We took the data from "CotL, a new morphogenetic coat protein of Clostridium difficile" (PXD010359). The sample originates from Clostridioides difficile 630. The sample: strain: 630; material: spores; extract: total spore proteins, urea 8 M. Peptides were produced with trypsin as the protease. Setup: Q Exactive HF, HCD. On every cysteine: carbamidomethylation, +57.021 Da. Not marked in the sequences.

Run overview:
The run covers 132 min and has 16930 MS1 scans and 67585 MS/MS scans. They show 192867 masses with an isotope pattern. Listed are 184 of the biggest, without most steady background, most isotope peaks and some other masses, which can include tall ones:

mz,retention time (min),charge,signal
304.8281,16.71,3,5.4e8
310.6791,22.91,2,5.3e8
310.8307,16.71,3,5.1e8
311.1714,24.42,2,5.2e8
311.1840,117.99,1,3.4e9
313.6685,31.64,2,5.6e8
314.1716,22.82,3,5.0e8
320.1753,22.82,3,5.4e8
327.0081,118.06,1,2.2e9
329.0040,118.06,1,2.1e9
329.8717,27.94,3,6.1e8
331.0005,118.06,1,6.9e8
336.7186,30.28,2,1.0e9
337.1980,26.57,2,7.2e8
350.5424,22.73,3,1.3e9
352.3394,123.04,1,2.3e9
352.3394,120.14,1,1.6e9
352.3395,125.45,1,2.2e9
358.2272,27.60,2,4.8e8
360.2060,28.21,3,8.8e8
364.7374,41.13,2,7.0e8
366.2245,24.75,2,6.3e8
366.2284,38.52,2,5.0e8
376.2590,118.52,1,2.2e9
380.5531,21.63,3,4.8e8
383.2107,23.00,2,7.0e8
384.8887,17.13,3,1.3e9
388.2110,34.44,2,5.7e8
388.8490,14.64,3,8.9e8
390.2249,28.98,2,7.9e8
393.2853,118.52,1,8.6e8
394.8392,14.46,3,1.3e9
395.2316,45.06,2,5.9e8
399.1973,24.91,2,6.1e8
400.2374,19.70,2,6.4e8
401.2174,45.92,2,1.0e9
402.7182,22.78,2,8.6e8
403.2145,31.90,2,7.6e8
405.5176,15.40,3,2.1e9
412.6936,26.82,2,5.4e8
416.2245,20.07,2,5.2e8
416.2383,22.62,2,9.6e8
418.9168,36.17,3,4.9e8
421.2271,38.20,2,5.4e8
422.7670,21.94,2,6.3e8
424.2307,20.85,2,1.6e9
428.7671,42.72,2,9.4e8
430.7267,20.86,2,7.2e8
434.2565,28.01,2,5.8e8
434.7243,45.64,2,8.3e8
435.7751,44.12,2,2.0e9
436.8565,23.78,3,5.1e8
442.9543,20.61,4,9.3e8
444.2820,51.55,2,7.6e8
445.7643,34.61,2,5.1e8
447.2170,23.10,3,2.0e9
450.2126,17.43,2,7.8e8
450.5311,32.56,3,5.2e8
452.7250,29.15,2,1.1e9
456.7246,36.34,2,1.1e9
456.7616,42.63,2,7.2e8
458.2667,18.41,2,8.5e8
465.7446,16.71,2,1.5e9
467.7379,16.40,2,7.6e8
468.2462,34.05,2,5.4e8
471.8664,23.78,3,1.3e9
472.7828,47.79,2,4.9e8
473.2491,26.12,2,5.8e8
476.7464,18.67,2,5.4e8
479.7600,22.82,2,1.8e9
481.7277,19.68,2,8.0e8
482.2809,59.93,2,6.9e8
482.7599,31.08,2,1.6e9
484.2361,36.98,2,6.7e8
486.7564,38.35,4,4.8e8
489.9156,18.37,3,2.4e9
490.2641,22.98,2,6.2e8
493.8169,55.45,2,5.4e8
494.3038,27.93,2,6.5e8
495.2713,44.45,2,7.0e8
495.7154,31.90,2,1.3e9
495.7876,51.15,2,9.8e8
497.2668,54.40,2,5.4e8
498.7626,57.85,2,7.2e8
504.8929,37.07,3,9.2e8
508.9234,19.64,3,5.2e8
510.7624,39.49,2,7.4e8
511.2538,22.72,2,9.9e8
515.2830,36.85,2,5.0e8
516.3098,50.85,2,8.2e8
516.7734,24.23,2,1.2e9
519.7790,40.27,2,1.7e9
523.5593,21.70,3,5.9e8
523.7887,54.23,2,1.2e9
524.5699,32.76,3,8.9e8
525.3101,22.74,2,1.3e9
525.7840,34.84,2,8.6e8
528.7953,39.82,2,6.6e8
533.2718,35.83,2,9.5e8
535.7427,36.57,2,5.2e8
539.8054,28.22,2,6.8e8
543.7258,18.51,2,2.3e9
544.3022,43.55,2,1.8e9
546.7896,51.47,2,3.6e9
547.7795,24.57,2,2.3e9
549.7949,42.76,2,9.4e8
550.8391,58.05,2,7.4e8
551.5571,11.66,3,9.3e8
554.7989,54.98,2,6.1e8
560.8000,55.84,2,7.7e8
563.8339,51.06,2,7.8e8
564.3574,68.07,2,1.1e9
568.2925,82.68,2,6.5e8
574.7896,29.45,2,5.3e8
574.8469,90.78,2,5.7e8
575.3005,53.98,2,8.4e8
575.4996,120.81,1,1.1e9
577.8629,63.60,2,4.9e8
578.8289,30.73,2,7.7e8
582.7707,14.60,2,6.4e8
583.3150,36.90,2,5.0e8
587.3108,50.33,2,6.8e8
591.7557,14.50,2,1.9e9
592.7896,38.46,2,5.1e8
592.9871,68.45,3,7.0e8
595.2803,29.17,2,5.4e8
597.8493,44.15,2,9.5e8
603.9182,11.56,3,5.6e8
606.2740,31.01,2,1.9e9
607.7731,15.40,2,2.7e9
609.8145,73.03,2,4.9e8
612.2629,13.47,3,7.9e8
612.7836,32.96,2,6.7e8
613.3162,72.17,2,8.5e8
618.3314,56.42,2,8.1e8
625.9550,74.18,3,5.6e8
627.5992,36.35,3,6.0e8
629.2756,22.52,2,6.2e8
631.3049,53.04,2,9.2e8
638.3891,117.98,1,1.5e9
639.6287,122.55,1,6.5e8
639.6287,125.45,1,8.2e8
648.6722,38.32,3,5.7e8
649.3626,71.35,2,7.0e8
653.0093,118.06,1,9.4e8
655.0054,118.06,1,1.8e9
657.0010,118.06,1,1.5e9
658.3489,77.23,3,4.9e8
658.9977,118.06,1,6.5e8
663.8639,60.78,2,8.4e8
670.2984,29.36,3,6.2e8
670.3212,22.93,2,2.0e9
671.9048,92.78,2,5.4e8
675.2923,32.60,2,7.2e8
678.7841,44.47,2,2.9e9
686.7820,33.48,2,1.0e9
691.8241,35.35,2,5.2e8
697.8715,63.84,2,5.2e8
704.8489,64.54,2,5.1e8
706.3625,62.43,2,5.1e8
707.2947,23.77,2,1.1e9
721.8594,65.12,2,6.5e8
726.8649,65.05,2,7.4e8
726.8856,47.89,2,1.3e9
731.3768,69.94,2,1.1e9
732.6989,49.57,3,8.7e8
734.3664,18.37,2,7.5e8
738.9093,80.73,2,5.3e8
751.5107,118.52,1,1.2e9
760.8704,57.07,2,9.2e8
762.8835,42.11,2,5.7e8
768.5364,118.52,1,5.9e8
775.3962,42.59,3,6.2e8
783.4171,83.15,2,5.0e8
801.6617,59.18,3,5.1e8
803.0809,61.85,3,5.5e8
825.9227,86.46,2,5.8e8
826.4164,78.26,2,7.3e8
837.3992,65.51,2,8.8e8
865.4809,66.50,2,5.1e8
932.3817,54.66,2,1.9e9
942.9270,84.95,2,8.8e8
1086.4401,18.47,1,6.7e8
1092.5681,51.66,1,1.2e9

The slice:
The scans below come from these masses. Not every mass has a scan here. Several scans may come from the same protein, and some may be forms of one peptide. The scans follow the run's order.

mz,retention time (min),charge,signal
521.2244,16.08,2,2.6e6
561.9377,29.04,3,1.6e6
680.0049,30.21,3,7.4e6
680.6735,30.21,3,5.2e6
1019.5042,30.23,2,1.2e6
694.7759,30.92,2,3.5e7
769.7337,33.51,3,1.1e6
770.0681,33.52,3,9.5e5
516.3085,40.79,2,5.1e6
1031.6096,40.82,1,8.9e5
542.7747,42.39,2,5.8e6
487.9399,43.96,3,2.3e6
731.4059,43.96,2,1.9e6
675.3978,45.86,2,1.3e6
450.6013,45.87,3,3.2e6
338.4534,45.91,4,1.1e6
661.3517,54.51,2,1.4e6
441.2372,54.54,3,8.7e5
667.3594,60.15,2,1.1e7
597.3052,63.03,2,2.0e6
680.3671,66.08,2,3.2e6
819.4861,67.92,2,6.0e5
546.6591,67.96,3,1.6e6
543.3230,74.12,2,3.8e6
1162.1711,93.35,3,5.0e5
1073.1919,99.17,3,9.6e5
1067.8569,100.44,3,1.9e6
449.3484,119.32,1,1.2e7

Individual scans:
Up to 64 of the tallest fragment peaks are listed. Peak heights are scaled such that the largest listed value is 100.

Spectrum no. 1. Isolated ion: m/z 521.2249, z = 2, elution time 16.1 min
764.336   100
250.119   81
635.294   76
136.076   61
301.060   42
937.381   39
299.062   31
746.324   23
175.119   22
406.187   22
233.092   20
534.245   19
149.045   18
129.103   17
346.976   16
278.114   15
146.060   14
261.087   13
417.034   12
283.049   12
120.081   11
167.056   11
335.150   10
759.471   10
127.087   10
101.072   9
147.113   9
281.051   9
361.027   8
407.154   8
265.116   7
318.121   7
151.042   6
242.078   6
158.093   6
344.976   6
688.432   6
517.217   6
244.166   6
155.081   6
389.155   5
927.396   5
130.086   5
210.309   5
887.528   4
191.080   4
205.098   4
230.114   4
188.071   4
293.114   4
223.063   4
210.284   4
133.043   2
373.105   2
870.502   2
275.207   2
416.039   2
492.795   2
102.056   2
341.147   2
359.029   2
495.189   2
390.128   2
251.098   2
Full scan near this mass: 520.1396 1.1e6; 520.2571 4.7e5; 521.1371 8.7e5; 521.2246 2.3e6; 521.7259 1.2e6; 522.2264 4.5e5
Peptide call: NYETQACR (prob. 99%)
Source protein: Shikimate kinase (aroK, Q187E9)
Peak labels:
  764.336 y6
  250.119 a2
  635.294 y5
  136.076 imm. Y
  746.324 y6-H2O
  175.119 y1
  406.187 y3
  534.245 y4
  278.114 b2
  261.087 b2-NH3
  335.150 y2
  101.072 imm. Q
  407.154 b3
  265.116 int YE-CO
  318.121 y2-NH3
  158.093 y1-NH3
  517.217 y4-NH3
  927.396 y7
  230.114 int TQ
  293.114 int YE
  133.043 imm. C(cam)
  102.056 imm. E
  390.128 b3-NH3

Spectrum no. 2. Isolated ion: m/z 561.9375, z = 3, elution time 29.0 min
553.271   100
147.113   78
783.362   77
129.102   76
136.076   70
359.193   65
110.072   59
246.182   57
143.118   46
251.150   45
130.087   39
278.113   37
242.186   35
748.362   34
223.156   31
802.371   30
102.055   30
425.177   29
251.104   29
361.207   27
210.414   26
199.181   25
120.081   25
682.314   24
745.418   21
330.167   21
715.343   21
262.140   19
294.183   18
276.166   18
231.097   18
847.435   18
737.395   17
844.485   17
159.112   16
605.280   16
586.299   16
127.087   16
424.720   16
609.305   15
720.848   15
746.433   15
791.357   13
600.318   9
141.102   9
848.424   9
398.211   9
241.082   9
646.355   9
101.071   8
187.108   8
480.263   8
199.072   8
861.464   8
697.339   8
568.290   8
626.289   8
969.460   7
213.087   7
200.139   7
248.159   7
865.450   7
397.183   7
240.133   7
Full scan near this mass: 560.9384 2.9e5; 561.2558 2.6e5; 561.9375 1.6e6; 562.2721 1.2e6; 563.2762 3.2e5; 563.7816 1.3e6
Peptide call: HLFTSESVTEGHPDK (prob. 99%)
Source protein: S-adenosylmethionine synthase (metK, Q18CL7)
Peak labels:
  553.271 y5
  147.113 y1
  783.362 y7
  129.102 y1-H2O
  359.193 y3
  110.072 imm. H
  251.150 b2
  130.087 y1-NH3
  223.156 a2
  802.371 b7
  102.055 imm. E
  425.177 int TEGH
  120.081 imm. F
  682.314 y6
  330.167 int VTE
  715.343 b6
  262.140 y2
  231.097 int TE
  159.112 int SV-CO
  586.299 b5
  187.108 int SV
  697.339 b6-H2O
  568.290 b5-H2O
  969.460 y9
  213.087 int PD

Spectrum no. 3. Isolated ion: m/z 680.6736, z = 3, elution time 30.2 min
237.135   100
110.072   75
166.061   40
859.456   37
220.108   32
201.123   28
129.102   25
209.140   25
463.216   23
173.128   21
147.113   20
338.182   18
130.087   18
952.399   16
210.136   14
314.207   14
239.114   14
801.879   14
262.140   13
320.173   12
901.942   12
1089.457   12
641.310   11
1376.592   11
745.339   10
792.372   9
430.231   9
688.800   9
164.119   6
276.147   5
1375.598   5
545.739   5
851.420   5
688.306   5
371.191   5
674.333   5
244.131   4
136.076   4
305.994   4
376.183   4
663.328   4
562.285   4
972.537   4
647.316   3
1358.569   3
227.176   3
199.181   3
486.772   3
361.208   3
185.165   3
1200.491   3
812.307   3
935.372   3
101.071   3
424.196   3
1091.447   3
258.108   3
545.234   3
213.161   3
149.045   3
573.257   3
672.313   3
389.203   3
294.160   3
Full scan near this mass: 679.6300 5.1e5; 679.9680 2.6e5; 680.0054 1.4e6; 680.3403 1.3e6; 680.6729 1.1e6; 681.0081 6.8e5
Peptide call: VHTVLISAQ[+0.9840]HCETVSNDK via the M+1 peak (prob. 65%); else VHTVLISAQHCETVSNDK via the M+2 peak (prob. 25%)
Source protein: S-adenosylmethionine synthase (metK, Q18CL7)
Peak labels for the first candidate:
  237.135 b2
  110.072 imm. H
  201.123 int TV
  129.102 y1-H2O
  209.140 a2
  463.216 y4
  173.128 int TV-CO
  147.113 y1
  338.182 b3
  130.087 y1-NH3
  952.399 y8
  314.207 int TVL
  239.114 int HT
  801.879 y14(2+)
  262.140 y2
  320.173 b3-H2O
  901.942 y16(2+)
  1089.457 y9
  1376.592 y12
  745.339 y13(2+)
  792.372 y7
  688.800 y12(2+)
  545.739 y9(2+) iso1
  851.420 y15(2+)
  674.333 prec-H2O(3+)
  244.131 y2-H2O
  376.183 y3
  663.328 y6
  562.285 y5
  647.316 y17(3+)
  1358.569 y12-H2O
  227.176 int LI
  199.181 int LI-CO
  185.165 int VL-CO
  1200.491 y10-H2O
  935.372 y8-NH3
  545.234 y9(2+)
  213.161 int VL

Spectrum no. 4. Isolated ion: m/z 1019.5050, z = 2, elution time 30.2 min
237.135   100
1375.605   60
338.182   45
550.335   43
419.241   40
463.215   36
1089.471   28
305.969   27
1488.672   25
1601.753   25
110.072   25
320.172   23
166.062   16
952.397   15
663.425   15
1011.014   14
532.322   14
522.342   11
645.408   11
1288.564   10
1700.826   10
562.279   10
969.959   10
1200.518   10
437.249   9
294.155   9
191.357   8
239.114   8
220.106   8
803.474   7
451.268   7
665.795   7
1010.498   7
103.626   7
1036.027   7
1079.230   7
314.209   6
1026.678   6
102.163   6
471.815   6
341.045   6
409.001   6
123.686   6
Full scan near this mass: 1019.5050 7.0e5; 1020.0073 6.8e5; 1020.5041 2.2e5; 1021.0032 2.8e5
Peptide call: VHTVLISAQHCETVSNDK (prob. 99%)
Source protein: S-adenosylmethionine synthase (metK, Q18CL7)
Peak labels:
  237.135 b2
  1375.605 y12
  338.182 b3
  550.335 b5
  419.241 b4-H2O
  463.215 y4
  1089.471 y9
  1488.672 y13
  1601.753 y14
  110.072 imm. H
  320.172 b3-H2O
  952.397 y8
  663.425 b6
  532.322 b5-H2O
  522.342 a5
  645.408 b6-H2O
  1288.564 y11
  1700.826 y15
  562.279 y5
  969.959 y17(2+)
  1200.518 y10-NH3
  437.249 b4
  239.114 int HT
  803.474 b8-H2O
  451.268 int HTVL
  1010.498 prec-H2O(2+)
  314.209 int TVL

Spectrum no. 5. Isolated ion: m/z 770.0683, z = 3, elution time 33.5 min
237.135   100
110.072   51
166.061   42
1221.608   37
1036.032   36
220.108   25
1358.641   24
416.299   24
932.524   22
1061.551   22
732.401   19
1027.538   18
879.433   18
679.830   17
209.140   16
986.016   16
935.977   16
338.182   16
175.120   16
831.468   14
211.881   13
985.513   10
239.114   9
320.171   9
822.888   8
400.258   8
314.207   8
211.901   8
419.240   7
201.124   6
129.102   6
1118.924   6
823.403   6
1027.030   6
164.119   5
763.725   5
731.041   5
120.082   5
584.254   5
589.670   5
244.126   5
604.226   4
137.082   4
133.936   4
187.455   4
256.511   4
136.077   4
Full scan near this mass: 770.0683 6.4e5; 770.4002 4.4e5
Peptide call: VHTVLISAQHCETVSNDKIR via the M+1 peak (prob. 99%)
Source protein: S-adenosylmethionine synthase (metK, Q18CL7)
Peak labels:
  237.135 b2
  110.072 imm. H
  1221.608 y10
  1036.032 y18(2+)
  1358.641 y11
  416.299 y3
  932.524 y8
  1061.551 y9
  732.401 y6
  1027.538 y18-H2O(2+) iso1
  879.433 y15(2+)
  679.830 y11(2+)
  209.140 a2
  986.016 y17(2+) iso1
  935.977 y16(2+)
  338.182 b3
  175.120 y1
  831.468 y7
  985.513 y17(2+)
  239.114 int HT
  320.171 b3-H2O
  822.888 y14(2+)
  314.207 int TVL
  419.240 b4-H2O
  201.124 int TV
  823.403 b15-NH3(2+)
  1027.030 y18-H2O(2+)
  763.725 prec-H2O(3+)

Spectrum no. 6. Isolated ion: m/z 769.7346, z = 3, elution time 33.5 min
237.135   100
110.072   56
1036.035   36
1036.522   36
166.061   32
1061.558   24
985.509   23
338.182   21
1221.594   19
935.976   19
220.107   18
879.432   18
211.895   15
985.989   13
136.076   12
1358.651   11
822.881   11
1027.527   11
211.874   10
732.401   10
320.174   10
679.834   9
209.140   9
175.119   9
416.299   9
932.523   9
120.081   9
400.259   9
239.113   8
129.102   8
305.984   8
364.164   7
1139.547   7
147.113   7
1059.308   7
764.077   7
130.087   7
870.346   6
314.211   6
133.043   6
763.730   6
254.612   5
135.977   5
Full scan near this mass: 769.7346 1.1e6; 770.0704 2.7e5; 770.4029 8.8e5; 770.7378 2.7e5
Relative to scan 4, this peptide measures about 269.19 Da heavier. Recurring here: that scan's b2 and b3. Moved by the same mass: scan 4's y4 to 732.401 (y6 here), y8 to 1221.594 (y10 here), y9 to 1358.651 (y11 here).
Peptide call: VHTVLISAQHCETVSNDKIR (prob. 99%)
Source protein: S-adenosylmethionine synthase (metK, Q18CL7)
Peak labels:
  237.135 b2
  110.072 imm. H
  1036.035 y18(2+)
  1061.558 y9
  985.509 y17(2+)
  338.182 b3
  1221.594 y10
  935.976 y16(2+)
  879.432 y15(2+)
  1358.651 y11
  1027.527 y18-NH3(2+)
  732.401 y6
  320.174 b3-H2O
  679.834 y11(2+)
  209.140 a2
  175.119 y1
  416.299 y3
  932.523 y8
  239.113 int HT
  314.211 int TVL
  133.043 imm. C(cam)
  763.730 prec-H2O(3+)

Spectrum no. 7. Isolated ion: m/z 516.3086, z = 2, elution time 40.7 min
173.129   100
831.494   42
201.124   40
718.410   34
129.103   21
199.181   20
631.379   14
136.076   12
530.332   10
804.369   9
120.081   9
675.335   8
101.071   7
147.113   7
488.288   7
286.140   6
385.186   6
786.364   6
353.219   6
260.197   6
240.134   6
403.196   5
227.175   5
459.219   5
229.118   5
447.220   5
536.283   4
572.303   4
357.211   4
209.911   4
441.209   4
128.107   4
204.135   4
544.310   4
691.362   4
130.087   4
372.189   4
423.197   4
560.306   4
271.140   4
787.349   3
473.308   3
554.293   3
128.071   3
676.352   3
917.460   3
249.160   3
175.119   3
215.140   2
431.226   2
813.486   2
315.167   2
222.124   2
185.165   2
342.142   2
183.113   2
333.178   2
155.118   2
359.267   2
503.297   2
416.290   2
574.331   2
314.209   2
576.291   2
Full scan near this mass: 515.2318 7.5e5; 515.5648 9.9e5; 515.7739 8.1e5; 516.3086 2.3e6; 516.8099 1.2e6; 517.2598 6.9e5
Peptide call: TVISTGGGVIK (prob. 99%)
Source protein: Shikimate kinase (aroK, Q187E9)
Peak labels:
  173.129 a2
  831.494 y9
  201.124 b2
  718.410 y8
  129.103 y1-H2O
  631.379 y7
  530.332 y6
  147.113 y1
  260.197 y2
  130.087 y1-NH3
  271.140 int GGGV
  473.308 y5
  813.486 y9-H2O
  183.113 b2-H2O
  359.267 y3
  416.290 y4
  314.209 b3

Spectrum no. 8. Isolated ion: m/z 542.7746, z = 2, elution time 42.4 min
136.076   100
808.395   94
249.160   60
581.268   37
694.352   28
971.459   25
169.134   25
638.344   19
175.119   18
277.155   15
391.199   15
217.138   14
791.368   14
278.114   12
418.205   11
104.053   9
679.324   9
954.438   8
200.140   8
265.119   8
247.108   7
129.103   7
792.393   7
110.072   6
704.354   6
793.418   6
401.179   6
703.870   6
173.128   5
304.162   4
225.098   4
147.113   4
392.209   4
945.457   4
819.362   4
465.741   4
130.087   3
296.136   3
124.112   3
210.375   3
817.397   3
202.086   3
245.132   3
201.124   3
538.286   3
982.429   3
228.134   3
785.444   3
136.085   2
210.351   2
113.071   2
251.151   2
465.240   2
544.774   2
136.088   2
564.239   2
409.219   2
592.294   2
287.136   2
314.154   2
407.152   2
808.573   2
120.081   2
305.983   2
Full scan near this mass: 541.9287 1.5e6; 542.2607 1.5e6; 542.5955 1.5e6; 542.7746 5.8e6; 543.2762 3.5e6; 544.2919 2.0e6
Peptide call: LYNLYNER (prob. 99%)
Source protein: Shikimate kinase (aroK, Q187E9)
Peak labels:
  136.076 imm. Y
  808.395 y6
  249.160 a2
  581.268 y4
  694.352 y5
  971.459 y7
  175.119 y1
  277.155 b2
  391.199 b3
  791.368 y6-NH3
  278.114 int YN
  418.205 y3
  954.438 y7-NH3
  200.140 int NL-CO
  401.179 y3-NH3
  304.162 y2
  228.134 int NL
  564.239 y4-NH3
  287.136 y2-NH3

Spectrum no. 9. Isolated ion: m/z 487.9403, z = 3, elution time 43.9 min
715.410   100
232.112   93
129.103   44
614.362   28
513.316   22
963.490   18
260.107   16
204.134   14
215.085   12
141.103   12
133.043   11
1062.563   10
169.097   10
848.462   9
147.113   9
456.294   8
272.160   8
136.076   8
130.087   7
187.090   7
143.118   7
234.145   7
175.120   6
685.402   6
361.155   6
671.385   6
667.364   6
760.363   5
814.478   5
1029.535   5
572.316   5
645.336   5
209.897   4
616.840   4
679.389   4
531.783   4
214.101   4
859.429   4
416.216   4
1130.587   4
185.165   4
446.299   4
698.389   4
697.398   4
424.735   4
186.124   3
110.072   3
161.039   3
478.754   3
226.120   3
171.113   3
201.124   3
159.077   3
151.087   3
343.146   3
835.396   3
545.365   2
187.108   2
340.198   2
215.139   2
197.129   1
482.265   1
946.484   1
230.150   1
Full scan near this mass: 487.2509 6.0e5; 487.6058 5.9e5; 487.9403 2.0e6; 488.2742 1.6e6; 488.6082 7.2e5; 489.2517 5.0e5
Peptide call: KTGLVDYLRPDGK (prob. 50%); else KTGIVDYLRPDGK (prob. 50%)
Source protein: S-adenosylmethionine synthase (metK, Q18CL7)
Peak labels for the first candidate:
  129.103 y1-H2O
  963.490 y8
  204.134 y2
  1062.563 y9
  848.462 y7
  147.113 y1
  272.160 int TGL
  136.076 imm. Y
  130.087 y1-NH3
  685.402 y6
  667.364 y12(2+)
  572.316 y5
  616.840 y11(2+)
  531.783 y9(2+)
  416.216 y4
  424.735 y7(2+)
  186.124 y2-H2O
  187.108 y2-NH3
  482.265 prec-NH3(3+)
  230.150 b2

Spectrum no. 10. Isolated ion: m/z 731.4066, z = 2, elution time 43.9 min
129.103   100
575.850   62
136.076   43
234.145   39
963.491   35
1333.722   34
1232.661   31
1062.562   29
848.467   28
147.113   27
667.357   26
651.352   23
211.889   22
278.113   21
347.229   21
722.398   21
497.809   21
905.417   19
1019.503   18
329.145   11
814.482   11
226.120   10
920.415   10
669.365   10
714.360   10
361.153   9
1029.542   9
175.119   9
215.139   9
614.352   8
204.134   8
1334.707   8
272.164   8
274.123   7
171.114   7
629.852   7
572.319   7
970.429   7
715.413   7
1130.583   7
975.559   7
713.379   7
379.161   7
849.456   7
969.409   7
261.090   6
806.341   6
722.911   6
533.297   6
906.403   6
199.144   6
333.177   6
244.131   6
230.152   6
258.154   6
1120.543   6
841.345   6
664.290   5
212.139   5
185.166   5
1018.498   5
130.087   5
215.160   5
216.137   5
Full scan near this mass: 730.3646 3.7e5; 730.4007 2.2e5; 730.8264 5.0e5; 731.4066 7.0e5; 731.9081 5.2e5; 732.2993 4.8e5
Peptide call: KTGLVDYLRPDGK (prob. 50%); else KTGIVDYLRPDGK (prob. 50%)
Source protein: S-adenosylmethionine synthase (metK, Q18CL7)
Peak labels for the first candidate:
  129.103 y1-H2O
  136.076 imm. Y
  963.491 y8
  1333.722 y12
  1232.661 y11
  1062.562 y9
  848.467 y7
  147.113 y1
  667.357 y12(2+)
  722.398 prec-H2O(2+)
  614.352 b6
  204.134 y2
  272.164 int TGL
  629.852 b11(2+)
  572.319 y5
  230.152 b2
  212.139 b2-H2O
  130.087 y1-NH3

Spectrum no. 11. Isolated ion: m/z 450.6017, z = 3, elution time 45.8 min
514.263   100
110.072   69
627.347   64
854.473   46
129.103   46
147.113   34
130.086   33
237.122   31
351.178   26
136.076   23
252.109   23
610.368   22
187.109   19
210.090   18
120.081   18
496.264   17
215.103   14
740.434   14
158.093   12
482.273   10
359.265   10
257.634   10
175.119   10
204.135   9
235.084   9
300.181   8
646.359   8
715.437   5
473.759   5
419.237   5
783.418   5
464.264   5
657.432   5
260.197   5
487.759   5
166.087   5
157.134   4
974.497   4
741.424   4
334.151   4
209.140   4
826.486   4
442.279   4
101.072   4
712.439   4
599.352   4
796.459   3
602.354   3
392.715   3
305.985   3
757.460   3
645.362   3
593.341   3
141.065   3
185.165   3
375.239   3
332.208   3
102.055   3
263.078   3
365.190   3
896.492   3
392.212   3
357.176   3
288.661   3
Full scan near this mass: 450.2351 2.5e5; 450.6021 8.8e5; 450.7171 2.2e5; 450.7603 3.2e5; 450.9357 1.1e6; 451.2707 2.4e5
Peptide call: IREDLINHVIK (prob. 99%)
Source protein: S-adenosylmethionine synthase (metK, Q18CL7)
Peak labels:
  514.263 b4
  110.072 imm. H
  627.347 b5
  854.473 b7
  129.103 y1-H2O
  147.113 y1
  130.086 y1-NH3
  351.178 int NHV
  252.109 int NH
  610.368 y5
  740.434 b6
  359.265 y3
  257.634 b4(2+)
  464.264 int INHV
  260.197 y2
  487.759 b8-NH3(2+)
  974.497 b8-NH3
  712.439 a6
  599.352 a5
  593.341 y5-NH3
  102.055 imm. E

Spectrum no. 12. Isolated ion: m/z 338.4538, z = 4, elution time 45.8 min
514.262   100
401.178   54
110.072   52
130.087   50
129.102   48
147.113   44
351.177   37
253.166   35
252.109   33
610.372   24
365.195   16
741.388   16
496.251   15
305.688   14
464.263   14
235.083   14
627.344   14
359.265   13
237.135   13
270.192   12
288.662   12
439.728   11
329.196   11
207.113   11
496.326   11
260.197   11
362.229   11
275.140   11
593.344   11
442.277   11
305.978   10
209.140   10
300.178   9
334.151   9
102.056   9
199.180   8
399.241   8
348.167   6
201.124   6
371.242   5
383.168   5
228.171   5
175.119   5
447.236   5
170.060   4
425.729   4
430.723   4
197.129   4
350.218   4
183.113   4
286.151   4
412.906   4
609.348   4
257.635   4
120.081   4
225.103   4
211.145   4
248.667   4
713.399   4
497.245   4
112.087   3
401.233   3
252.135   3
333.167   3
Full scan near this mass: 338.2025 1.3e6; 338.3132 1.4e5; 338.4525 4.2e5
Peptide call: IREDLINHVIK via the M+1 peak (prob. 99%)
Source protein: S-adenosylmethionine synthase (metK, Q18CL7)
Peak labels:
  514.262 b4
  401.178 int RED
  110.072 imm. H
  130.087 y1-NH3
  129.102 y1-H2O
  147.113 y1
  351.177 int NHV
  253.166 b2-NH3
  252.109 int NH
  610.372 y5
  365.195 int INH
  496.251 b4-H2O
  305.688 y5(2+)
  464.263 int INHV
  627.344 b5
  359.265 y3
  237.135 int HV
  270.192 b2
  496.326 y4
  260.197 y2
  362.229 y6(2+)
  593.344 y5-NH3
  209.140 int HV-CO
  102.056 imm. E
  399.241 b3
  371.242 a3
  383.168 int RED-H2O
  350.218 int HVI
  286.151 int RE
  412.906 y10(3+)
  257.635 b4(2+)
  248.667 y4(2+)
  112.087 imm. R-NH3

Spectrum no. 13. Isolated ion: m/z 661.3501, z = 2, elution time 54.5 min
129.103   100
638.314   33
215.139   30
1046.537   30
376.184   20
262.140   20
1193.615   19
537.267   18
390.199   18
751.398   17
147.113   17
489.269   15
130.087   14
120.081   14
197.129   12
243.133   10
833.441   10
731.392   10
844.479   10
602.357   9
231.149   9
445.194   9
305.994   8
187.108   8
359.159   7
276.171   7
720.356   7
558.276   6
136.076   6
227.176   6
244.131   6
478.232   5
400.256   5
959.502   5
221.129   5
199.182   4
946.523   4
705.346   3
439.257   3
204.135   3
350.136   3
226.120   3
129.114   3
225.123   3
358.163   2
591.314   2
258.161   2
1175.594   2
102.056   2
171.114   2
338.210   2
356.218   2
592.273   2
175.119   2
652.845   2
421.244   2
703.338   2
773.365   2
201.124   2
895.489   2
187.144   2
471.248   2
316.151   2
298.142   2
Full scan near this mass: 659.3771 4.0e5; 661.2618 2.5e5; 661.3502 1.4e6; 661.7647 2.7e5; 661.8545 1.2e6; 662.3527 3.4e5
Peptide call: KFSDIEILNDK (prob. 90%)
Source protein: Shikimate kinase (aroK, Q187E9)
Peak labels:
  129.103 y1-H2O
  215.139 int IE-CO
  1046.537 y9
  376.184 y3
  262.140 y2
  1193.615 y10
  147.113 y1
  489.269 y4
  130.087 y1-NH3
  120.081 imm. F
  243.133 int IE
  833.441 b7
  731.392 y6
  844.479 y7
  602.357 y5
  445.194 int SDIE
  359.159 y3-NH3
  276.171 b2
  720.356 b6
  227.176 int IL
  244.131 y2-H2O
  478.232 b4
  959.502 y8
  199.182 int IL-CO
  946.523 b8
  350.136 int FSD
  225.123 int IE-H2O
  358.163 int DIE
  591.314 b5
  258.161 b2-H2O
  1175.594 b10
  102.056 imm. E
  338.210 int IEI-H2O
  356.218 int IEI
  652.845 prec-NH3(2+)
  471.248 int DIEI
  316.151 int SDI
  298.142 int SDI-H2O

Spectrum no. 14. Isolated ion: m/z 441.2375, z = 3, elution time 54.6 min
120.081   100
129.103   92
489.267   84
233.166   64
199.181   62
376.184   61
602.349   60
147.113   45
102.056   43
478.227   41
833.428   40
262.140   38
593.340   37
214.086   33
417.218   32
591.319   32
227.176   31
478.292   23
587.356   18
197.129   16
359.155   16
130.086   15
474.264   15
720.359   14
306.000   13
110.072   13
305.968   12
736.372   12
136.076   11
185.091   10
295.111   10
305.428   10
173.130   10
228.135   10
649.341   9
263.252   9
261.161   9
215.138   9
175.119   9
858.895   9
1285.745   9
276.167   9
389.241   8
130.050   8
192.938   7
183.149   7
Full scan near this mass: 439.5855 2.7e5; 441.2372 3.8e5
Same neutral mass as scan 13, at another charge and at about the same time. Shared peaks include that scan's b5, b6, b7, y1, y2, y3, y4 and y5.
Peptide call: KFSDIEILNDK (prob. 99%)
Source protein: Shikimate kinase (aroK, Q187E9)
Peak labels:
  120.081 imm. F
  129.103 y1-H2O
  489.267 y4
  199.181 int IL-CO
  376.184 y3
  602.349 y5
  147.113 y1
  102.056 imm. E
  478.227 b4
  833.428 b7
  262.140 y2
  417.218 b7(2+)
  591.319 b5
  227.176 int IL
  359.155 y3-NH3
  130.086 y1-NH3
  720.359 b6
  228.135 int LN
  276.167 b2

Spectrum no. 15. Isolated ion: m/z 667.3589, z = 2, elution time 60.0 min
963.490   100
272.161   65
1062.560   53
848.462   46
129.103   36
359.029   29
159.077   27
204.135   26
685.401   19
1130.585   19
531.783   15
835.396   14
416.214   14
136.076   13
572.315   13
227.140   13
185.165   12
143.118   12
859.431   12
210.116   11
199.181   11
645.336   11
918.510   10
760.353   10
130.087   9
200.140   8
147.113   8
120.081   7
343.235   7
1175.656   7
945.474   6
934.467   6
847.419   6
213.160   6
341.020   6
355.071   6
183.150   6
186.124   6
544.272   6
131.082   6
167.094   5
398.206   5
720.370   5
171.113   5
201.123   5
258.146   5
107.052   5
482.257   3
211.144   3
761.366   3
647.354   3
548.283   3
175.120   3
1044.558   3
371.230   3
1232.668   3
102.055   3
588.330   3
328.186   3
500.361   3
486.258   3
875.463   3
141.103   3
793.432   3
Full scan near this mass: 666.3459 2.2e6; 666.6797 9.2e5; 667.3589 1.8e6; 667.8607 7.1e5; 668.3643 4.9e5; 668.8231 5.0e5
Peptide call: TGLVDYLRPDGK (prob. 50%); else TGIVDYLRPDGK (prob. 50%)
Source protein: S-adenosylmethionine synthase (metK, Q18CL7)
Peak labels for the first candidate:
  963.490 y8
  272.161 b3
  1062.560 y9
  848.462 y7
  129.103 y1-H2O
  159.077 b2
  204.135 y2
  685.401 y6
  1130.585 b10
  531.783 y9(2+)
  416.214 y4
  136.076 imm. Y
  572.315 y5
  185.165 int LV-CO
  143.118 int GL-CO
  918.510 b8
  130.087 y1-NH3
  147.113 y1
  343.235 a4
  1175.656 y10
  945.474 y8-H2O
  213.160 int LV
  186.124 y2-H2O
  131.082 a2
  398.206 y4-H2O
  171.113 int GL
  548.283 int DYLR
  1044.558 y9-H2O
  371.230 b4
  1232.668 y11
  588.330 y10(2+)
  328.186 int LVD
  486.258 b5

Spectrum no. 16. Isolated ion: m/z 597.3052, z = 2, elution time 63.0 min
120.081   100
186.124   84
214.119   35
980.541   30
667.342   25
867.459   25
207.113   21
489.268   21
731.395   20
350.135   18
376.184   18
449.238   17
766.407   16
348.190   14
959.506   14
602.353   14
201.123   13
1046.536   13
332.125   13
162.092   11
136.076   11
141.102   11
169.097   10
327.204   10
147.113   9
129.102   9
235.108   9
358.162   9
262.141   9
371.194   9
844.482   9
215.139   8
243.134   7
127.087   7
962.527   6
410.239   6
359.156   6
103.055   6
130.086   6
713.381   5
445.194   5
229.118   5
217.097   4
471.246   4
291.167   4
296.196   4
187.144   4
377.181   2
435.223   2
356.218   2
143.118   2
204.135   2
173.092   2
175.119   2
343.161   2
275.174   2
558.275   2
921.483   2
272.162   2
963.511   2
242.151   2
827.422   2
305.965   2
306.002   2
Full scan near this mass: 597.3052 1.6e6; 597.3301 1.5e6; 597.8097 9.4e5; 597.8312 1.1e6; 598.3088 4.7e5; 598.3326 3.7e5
Relative to scan 13, this peptide measures about 128.09 Da lighter. Shared peaks include that scan's y2, y3, y4, y5, y6, y7, y8 and y9. Moved by the same mass: that scan's b4 to 350.135 (b3 here).
Peptide call: FSDIEILNDK (prob. 99%)
Source protein: Shikimate kinase (aroK, Q187E9)
Peak labels:
  120.081 imm. F
  207.113 a2
  489.268 y4
  731.395 y6
  350.135 b3
  376.184 y3
  959.506 y8
  602.353 y5
  201.123 int DI-CO
  1046.536 y9
  332.125 b3-H2O
  147.113 y1
  129.102 y1-H2O
  235.108 b2
  358.162 int DIE
  262.141 y2
  844.482 y7
  215.139 int IE-CO
  243.134 int IE
  359.156 y3-NH3
  130.086 y1-NH3
  713.381 y6-H2O
  445.194 int SDIE
  229.118 int DI
  217.097 b2-H2O
  471.246 int DIEI
  356.218 int IEI
  343.161 int LND
Apparently also in the isolation window: NVLTVAFTGSGK (2+), giving y2 204.135, b2 214.119, y3 291.167, b3 327.204, y4 348.190, y5 449.238, y7 667.342, y8 766.407, y9 867.459, y10 980.541

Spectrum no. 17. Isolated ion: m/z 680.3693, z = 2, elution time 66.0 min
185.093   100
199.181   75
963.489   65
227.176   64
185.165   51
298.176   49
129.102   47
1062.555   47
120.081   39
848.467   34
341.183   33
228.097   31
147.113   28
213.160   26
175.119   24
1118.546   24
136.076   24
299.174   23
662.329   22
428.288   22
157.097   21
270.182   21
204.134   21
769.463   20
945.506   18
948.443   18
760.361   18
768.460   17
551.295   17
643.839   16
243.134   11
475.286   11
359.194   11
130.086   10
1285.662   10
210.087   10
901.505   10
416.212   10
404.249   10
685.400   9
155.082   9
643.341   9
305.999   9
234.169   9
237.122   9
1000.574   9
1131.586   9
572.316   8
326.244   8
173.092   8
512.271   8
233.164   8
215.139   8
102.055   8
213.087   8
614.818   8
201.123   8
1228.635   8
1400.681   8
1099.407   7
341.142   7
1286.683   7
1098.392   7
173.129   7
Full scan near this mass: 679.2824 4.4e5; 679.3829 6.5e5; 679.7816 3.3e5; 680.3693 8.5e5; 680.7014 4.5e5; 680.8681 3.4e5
Peptide call: [+26.0157]-TGLVDYLRPDGK (prob. 40%); else [+26.0157]-TGIVDYLRPDGK (prob. 40%); else other (prob. 20%)
Source protein: S-adenosylmethionine synthase (metK, Q18CL7)
Peak labels for the first candidate:
  185.093 b2
  963.489 y8
  298.176 b3
  129.102 y1-H2O
  1062.555 y9
  848.467 y7
  147.113 y1
  136.076 imm. Y
  157.097 a2
  270.182 a3
  204.134 y2
  130.086 y1-NH3
  416.212 y4
  685.400 y6
  572.316 y5
  512.271 b5

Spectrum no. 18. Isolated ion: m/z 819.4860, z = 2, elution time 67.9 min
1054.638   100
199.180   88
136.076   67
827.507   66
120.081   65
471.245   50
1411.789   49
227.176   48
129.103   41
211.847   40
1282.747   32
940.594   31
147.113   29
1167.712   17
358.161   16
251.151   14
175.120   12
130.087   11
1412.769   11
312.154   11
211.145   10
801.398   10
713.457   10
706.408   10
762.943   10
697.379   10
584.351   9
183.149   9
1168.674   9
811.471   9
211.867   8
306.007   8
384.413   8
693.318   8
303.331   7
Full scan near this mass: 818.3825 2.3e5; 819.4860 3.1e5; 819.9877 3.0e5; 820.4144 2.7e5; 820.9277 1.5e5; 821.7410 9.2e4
Peptide call: ILEDININSRPLLK (prob. 99%)
Source protein: Shikimate kinase (aroK, Q187E9)
Peak labels:
  1054.638 y9
  199.180 a2
  827.507 y7
  471.245 b4
  1411.789 y12
  227.176 b2
  129.103 y1-H2O
  1282.747 y11
  940.594 y8
  147.113 y1
  1167.712 y10
  358.161 int LED
  130.087 y1-NH3
  211.145 int PL
  762.943 y13(2+)
  183.149 int PL-CO

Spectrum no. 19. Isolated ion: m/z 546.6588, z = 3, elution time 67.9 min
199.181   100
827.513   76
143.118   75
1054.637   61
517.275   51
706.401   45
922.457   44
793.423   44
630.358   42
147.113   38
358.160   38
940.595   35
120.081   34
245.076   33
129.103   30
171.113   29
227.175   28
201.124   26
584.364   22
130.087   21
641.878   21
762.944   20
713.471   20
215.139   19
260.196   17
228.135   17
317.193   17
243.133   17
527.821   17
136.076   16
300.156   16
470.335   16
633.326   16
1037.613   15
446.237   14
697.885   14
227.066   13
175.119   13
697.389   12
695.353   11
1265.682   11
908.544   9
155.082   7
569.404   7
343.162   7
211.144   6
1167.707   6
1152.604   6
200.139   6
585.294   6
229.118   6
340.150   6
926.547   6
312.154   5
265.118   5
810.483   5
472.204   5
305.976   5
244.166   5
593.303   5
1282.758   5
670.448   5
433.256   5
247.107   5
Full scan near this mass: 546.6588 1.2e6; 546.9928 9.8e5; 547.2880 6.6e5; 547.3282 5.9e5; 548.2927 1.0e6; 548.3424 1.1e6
Same neutral mass as scan 18, in a different charge state and at about the same time. Recurring here: that scan's b2, y1, y7, y8, y9, y10, y11 and y13(2+).
Peptide call: ILEDININSRPLLK (prob. 99%)
Source protein: Shikimate kinase (aroK, Q187E9)
Peak labels:
  199.181 a2
  827.513 y7
  1054.637 y9
  706.401 y12(2+)
  147.113 y1
  358.160 int LED
  940.595 y8
  245.076 int ED
  129.103 y1-H2O
  227.175 b2
  201.124 int DI-CO
  584.364 y10(2+)
  130.087 y1-NH3
  641.878 y11(2+)
  762.944 y13(2+)
  713.471 y6
  215.139 int LE-CO
  260.196 y2
  228.135 int IN
  243.133 int LE
  527.821 y9(2+)
  470.335 y4
  1037.613 y9-NH3
  697.885 y12-NH3(2+)
  227.066 int ED-H2O
  697.389 y12-H2O(2+)
  1265.682 b11
  343.162 int DIN
  211.144 int PL
  1167.707 y10
  200.139 int IN-CO
  229.118 int DI
  340.150 int LED-H2O
  810.483 y7-NH3
  472.204 int EDIN
  1282.758 y11

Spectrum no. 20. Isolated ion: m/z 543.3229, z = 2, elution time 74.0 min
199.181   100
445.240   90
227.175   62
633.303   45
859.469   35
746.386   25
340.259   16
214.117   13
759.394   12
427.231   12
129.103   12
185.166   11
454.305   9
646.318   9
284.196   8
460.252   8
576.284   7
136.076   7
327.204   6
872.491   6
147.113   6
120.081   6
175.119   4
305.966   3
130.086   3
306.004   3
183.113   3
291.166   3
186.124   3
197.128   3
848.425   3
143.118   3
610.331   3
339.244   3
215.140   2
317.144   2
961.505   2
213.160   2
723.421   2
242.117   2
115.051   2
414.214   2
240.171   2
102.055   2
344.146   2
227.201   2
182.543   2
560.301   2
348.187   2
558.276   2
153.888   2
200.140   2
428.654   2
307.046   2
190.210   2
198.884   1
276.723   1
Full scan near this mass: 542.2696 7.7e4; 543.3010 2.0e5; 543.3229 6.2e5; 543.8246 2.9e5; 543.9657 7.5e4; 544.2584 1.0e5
Peptide call: LILIGMPGSGK (prob. 99%)
Source protein: Shikimate kinase (aroK, Q187E9)
Peak labels:
  199.181 a2
  445.240 y5
  227.175 b2
  633.303 y7
  859.469 y9
  746.386 y8
  340.259 b3
  214.117 y5-H2O(2+)
  427.231 y5-H2O
  129.103 y1-H2O
  284.196 int LIG
  576.284 y6
  147.113 y1
  130.086 y1-NH3
  291.166 y3
  186.124 y2-H2O
  348.187 y4
  558.276 y6-H2O

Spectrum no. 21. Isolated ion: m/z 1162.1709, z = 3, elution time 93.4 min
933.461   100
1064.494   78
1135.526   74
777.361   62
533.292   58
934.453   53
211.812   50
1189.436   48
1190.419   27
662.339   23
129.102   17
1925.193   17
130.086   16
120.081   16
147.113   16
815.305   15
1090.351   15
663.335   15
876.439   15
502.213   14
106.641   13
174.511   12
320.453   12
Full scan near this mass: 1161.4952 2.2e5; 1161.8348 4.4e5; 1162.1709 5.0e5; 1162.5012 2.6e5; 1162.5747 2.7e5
Peptide call: YGFDCDTCAVITSIDEQSGDIAMGVDEGLESK via the M+2 peak (prob. 90%)
Source protein: S-adenosylmethionine synthase (metK, Q18CL7)
Peak labels:
  933.461 y9
  1064.494 y10
  1135.526 y11
  777.361 y7
  533.292 y5
  1189.436 b10
  662.339 y6
  129.102 y1-H2O
  130.086 y1-NH3
  120.081 imm. F
  147.113 y1
  1090.351 b9
  876.439 y8

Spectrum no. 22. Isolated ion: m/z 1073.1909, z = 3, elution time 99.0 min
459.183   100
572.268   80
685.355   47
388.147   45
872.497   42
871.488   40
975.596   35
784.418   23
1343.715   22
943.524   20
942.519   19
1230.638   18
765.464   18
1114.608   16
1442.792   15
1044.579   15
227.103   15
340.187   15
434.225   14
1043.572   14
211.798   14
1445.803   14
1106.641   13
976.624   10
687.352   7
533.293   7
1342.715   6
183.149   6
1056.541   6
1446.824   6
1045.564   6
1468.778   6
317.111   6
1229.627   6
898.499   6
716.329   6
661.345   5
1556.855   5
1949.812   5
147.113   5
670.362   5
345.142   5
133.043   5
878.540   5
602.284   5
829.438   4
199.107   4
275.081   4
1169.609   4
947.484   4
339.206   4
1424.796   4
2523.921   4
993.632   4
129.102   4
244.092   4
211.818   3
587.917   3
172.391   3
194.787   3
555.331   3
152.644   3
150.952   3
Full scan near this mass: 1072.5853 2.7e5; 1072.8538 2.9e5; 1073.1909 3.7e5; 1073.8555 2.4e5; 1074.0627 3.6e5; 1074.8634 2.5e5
Peptide call: VGAGDQGIM[+15.9949]FGFACNETPELMPLPISLAHK via the M+1 peak (prob. 60%); else other (prob. 40%)
Source protein: S-adenosylmethionine synthase (metK, Q18CL7), if the peptide is right
Peak labels:
  975.596 y9
  765.464 y7
  1445.803 y13
  1106.641 y10
  147.113 y1
  133.043 imm. C(cam)
  878.540 y8
  829.438 y15-H2O(2+)
  129.102 a2
  555.331 y5

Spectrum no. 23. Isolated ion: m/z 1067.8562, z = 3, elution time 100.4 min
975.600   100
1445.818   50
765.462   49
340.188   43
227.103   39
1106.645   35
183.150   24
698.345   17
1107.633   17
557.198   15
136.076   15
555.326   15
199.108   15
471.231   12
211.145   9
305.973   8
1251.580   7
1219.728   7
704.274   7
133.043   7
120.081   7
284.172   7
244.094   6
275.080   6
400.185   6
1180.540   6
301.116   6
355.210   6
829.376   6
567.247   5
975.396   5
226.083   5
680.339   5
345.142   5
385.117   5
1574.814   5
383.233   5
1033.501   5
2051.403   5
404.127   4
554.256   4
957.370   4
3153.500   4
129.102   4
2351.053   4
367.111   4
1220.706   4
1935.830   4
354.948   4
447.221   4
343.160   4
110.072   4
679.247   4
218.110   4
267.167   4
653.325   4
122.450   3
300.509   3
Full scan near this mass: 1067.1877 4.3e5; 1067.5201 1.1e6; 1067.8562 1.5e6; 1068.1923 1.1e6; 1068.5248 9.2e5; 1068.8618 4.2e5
Peptide call: VGAGDQGIMFGFACNETPELMPLPISLAHK via the M+1 peak (prob. 80%); else VGAGDQGIMFGFACN[+0.9840]ETPELMPLPISLAHK (prob. 5%)
Source protein: S-adenosylmethionine synthase (metK, Q18CL7)
Peak labels for the first candidate:
  975.600 y9
  1445.818 y13
  765.462 y7
  340.188 int PEL
  227.103 int PE
  1106.645 y10
  183.150 int PL-CO
  698.345 b8
  555.326 y5
  199.108 int TP
  211.145 int PL
  1251.580 b13
  1219.728 y11
  133.043 imm. C(cam)
  120.081 imm. F
  284.172 y2
  244.094 int DQ
  275.080 int CN
  400.185 b5
  1180.540 b12
  301.116 int GDQ
  355.210 y3
  829.376 b9
  567.247 b7-H2O
  680.339 b8-H2O
  345.142 int NET
  383.233 y7(2+)
  129.102 a2
  110.072 imm. H

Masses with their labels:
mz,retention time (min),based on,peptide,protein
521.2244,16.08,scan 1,NYETQACR,aroK
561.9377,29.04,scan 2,HLFTSESVTEGHPDK,metK
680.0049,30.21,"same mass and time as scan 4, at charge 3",VHTVLISAQHCETVSNDK,metK
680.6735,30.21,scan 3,VHTVLISAQ[+0.9840]HCETVSNDK via the M+1 peak (uncertain),metK
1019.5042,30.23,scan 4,VHTVLISAQHCETVSNDK,metK
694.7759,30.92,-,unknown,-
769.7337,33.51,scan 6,VHTVLISAQHCETVSNDKIR,metK
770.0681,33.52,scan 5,VHTVLISAQHCETVSNDKIR via the M+1 peak,metK
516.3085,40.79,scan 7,TVISTGGGVIK,aroK
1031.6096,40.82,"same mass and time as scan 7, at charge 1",TVISTGGGVIK,aroK
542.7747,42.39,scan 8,LYNLYNER,aroK
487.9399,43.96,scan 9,KTGLVDYLRPDGK (I or L uncertain),metK
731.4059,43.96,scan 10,KTGLVDYLRPDGK (I or L uncertain),metK
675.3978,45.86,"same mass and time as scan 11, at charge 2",IREDLINHVIK,metK
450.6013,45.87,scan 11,IREDLINHVIK,metK
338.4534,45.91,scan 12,IREDLINHVIK via the M+1 peak,metK
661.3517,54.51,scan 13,KFSDIEILNDK,aroK
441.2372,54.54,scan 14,KFSDIEILNDK,aroK
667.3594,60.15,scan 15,TGLVDYLRPDGK (I or L uncertain),metK
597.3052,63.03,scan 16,FSDIEILNDK,aroK
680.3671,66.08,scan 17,[+26.0157]-TGLVDYLRPDGK (I or L uncertain),metK
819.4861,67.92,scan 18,ILEDININSRPLLK,aroK
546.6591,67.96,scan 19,ILEDININSRPLLK,aroK
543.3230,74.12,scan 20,LILIGMPGSGK,aroK
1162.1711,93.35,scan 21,YGFDCDTCAVITSIDEQSGDIAMGVDEGLESK via the M+2 peak,metK
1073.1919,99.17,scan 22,VGAGDQGIM[+15.9949]FGFACNETPELMPLPISLAHK via the M+1 peak (uncertain),"metK, if the peptide is right"
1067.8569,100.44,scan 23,VGAGDQGIMFGFACNETPELMPLPISLAHK via the M+1 peak (uncertain),metK
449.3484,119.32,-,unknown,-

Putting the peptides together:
- Scans 1, 7, 8, 13, 14, 16, 18, 19 and 20: 7 peptides of Shikimate kinase (aroK, Q187E9). These scans cover residues 9-19, 62-69, 77-87, 111-124, 130-137 and 143-153 of its 177 residues.
- Scans 2, 3, 4, 5, 6, 9, 10, 11, 12, 15, 17, 21 and 23: 8 peptides of S-adenosylmethionine synthase (metK, Q18CL7). These scans cover residues 4-18, 83-114, 126-155, 165-177 and 192-220 of its 397 residues. Scan 22 may belong here too.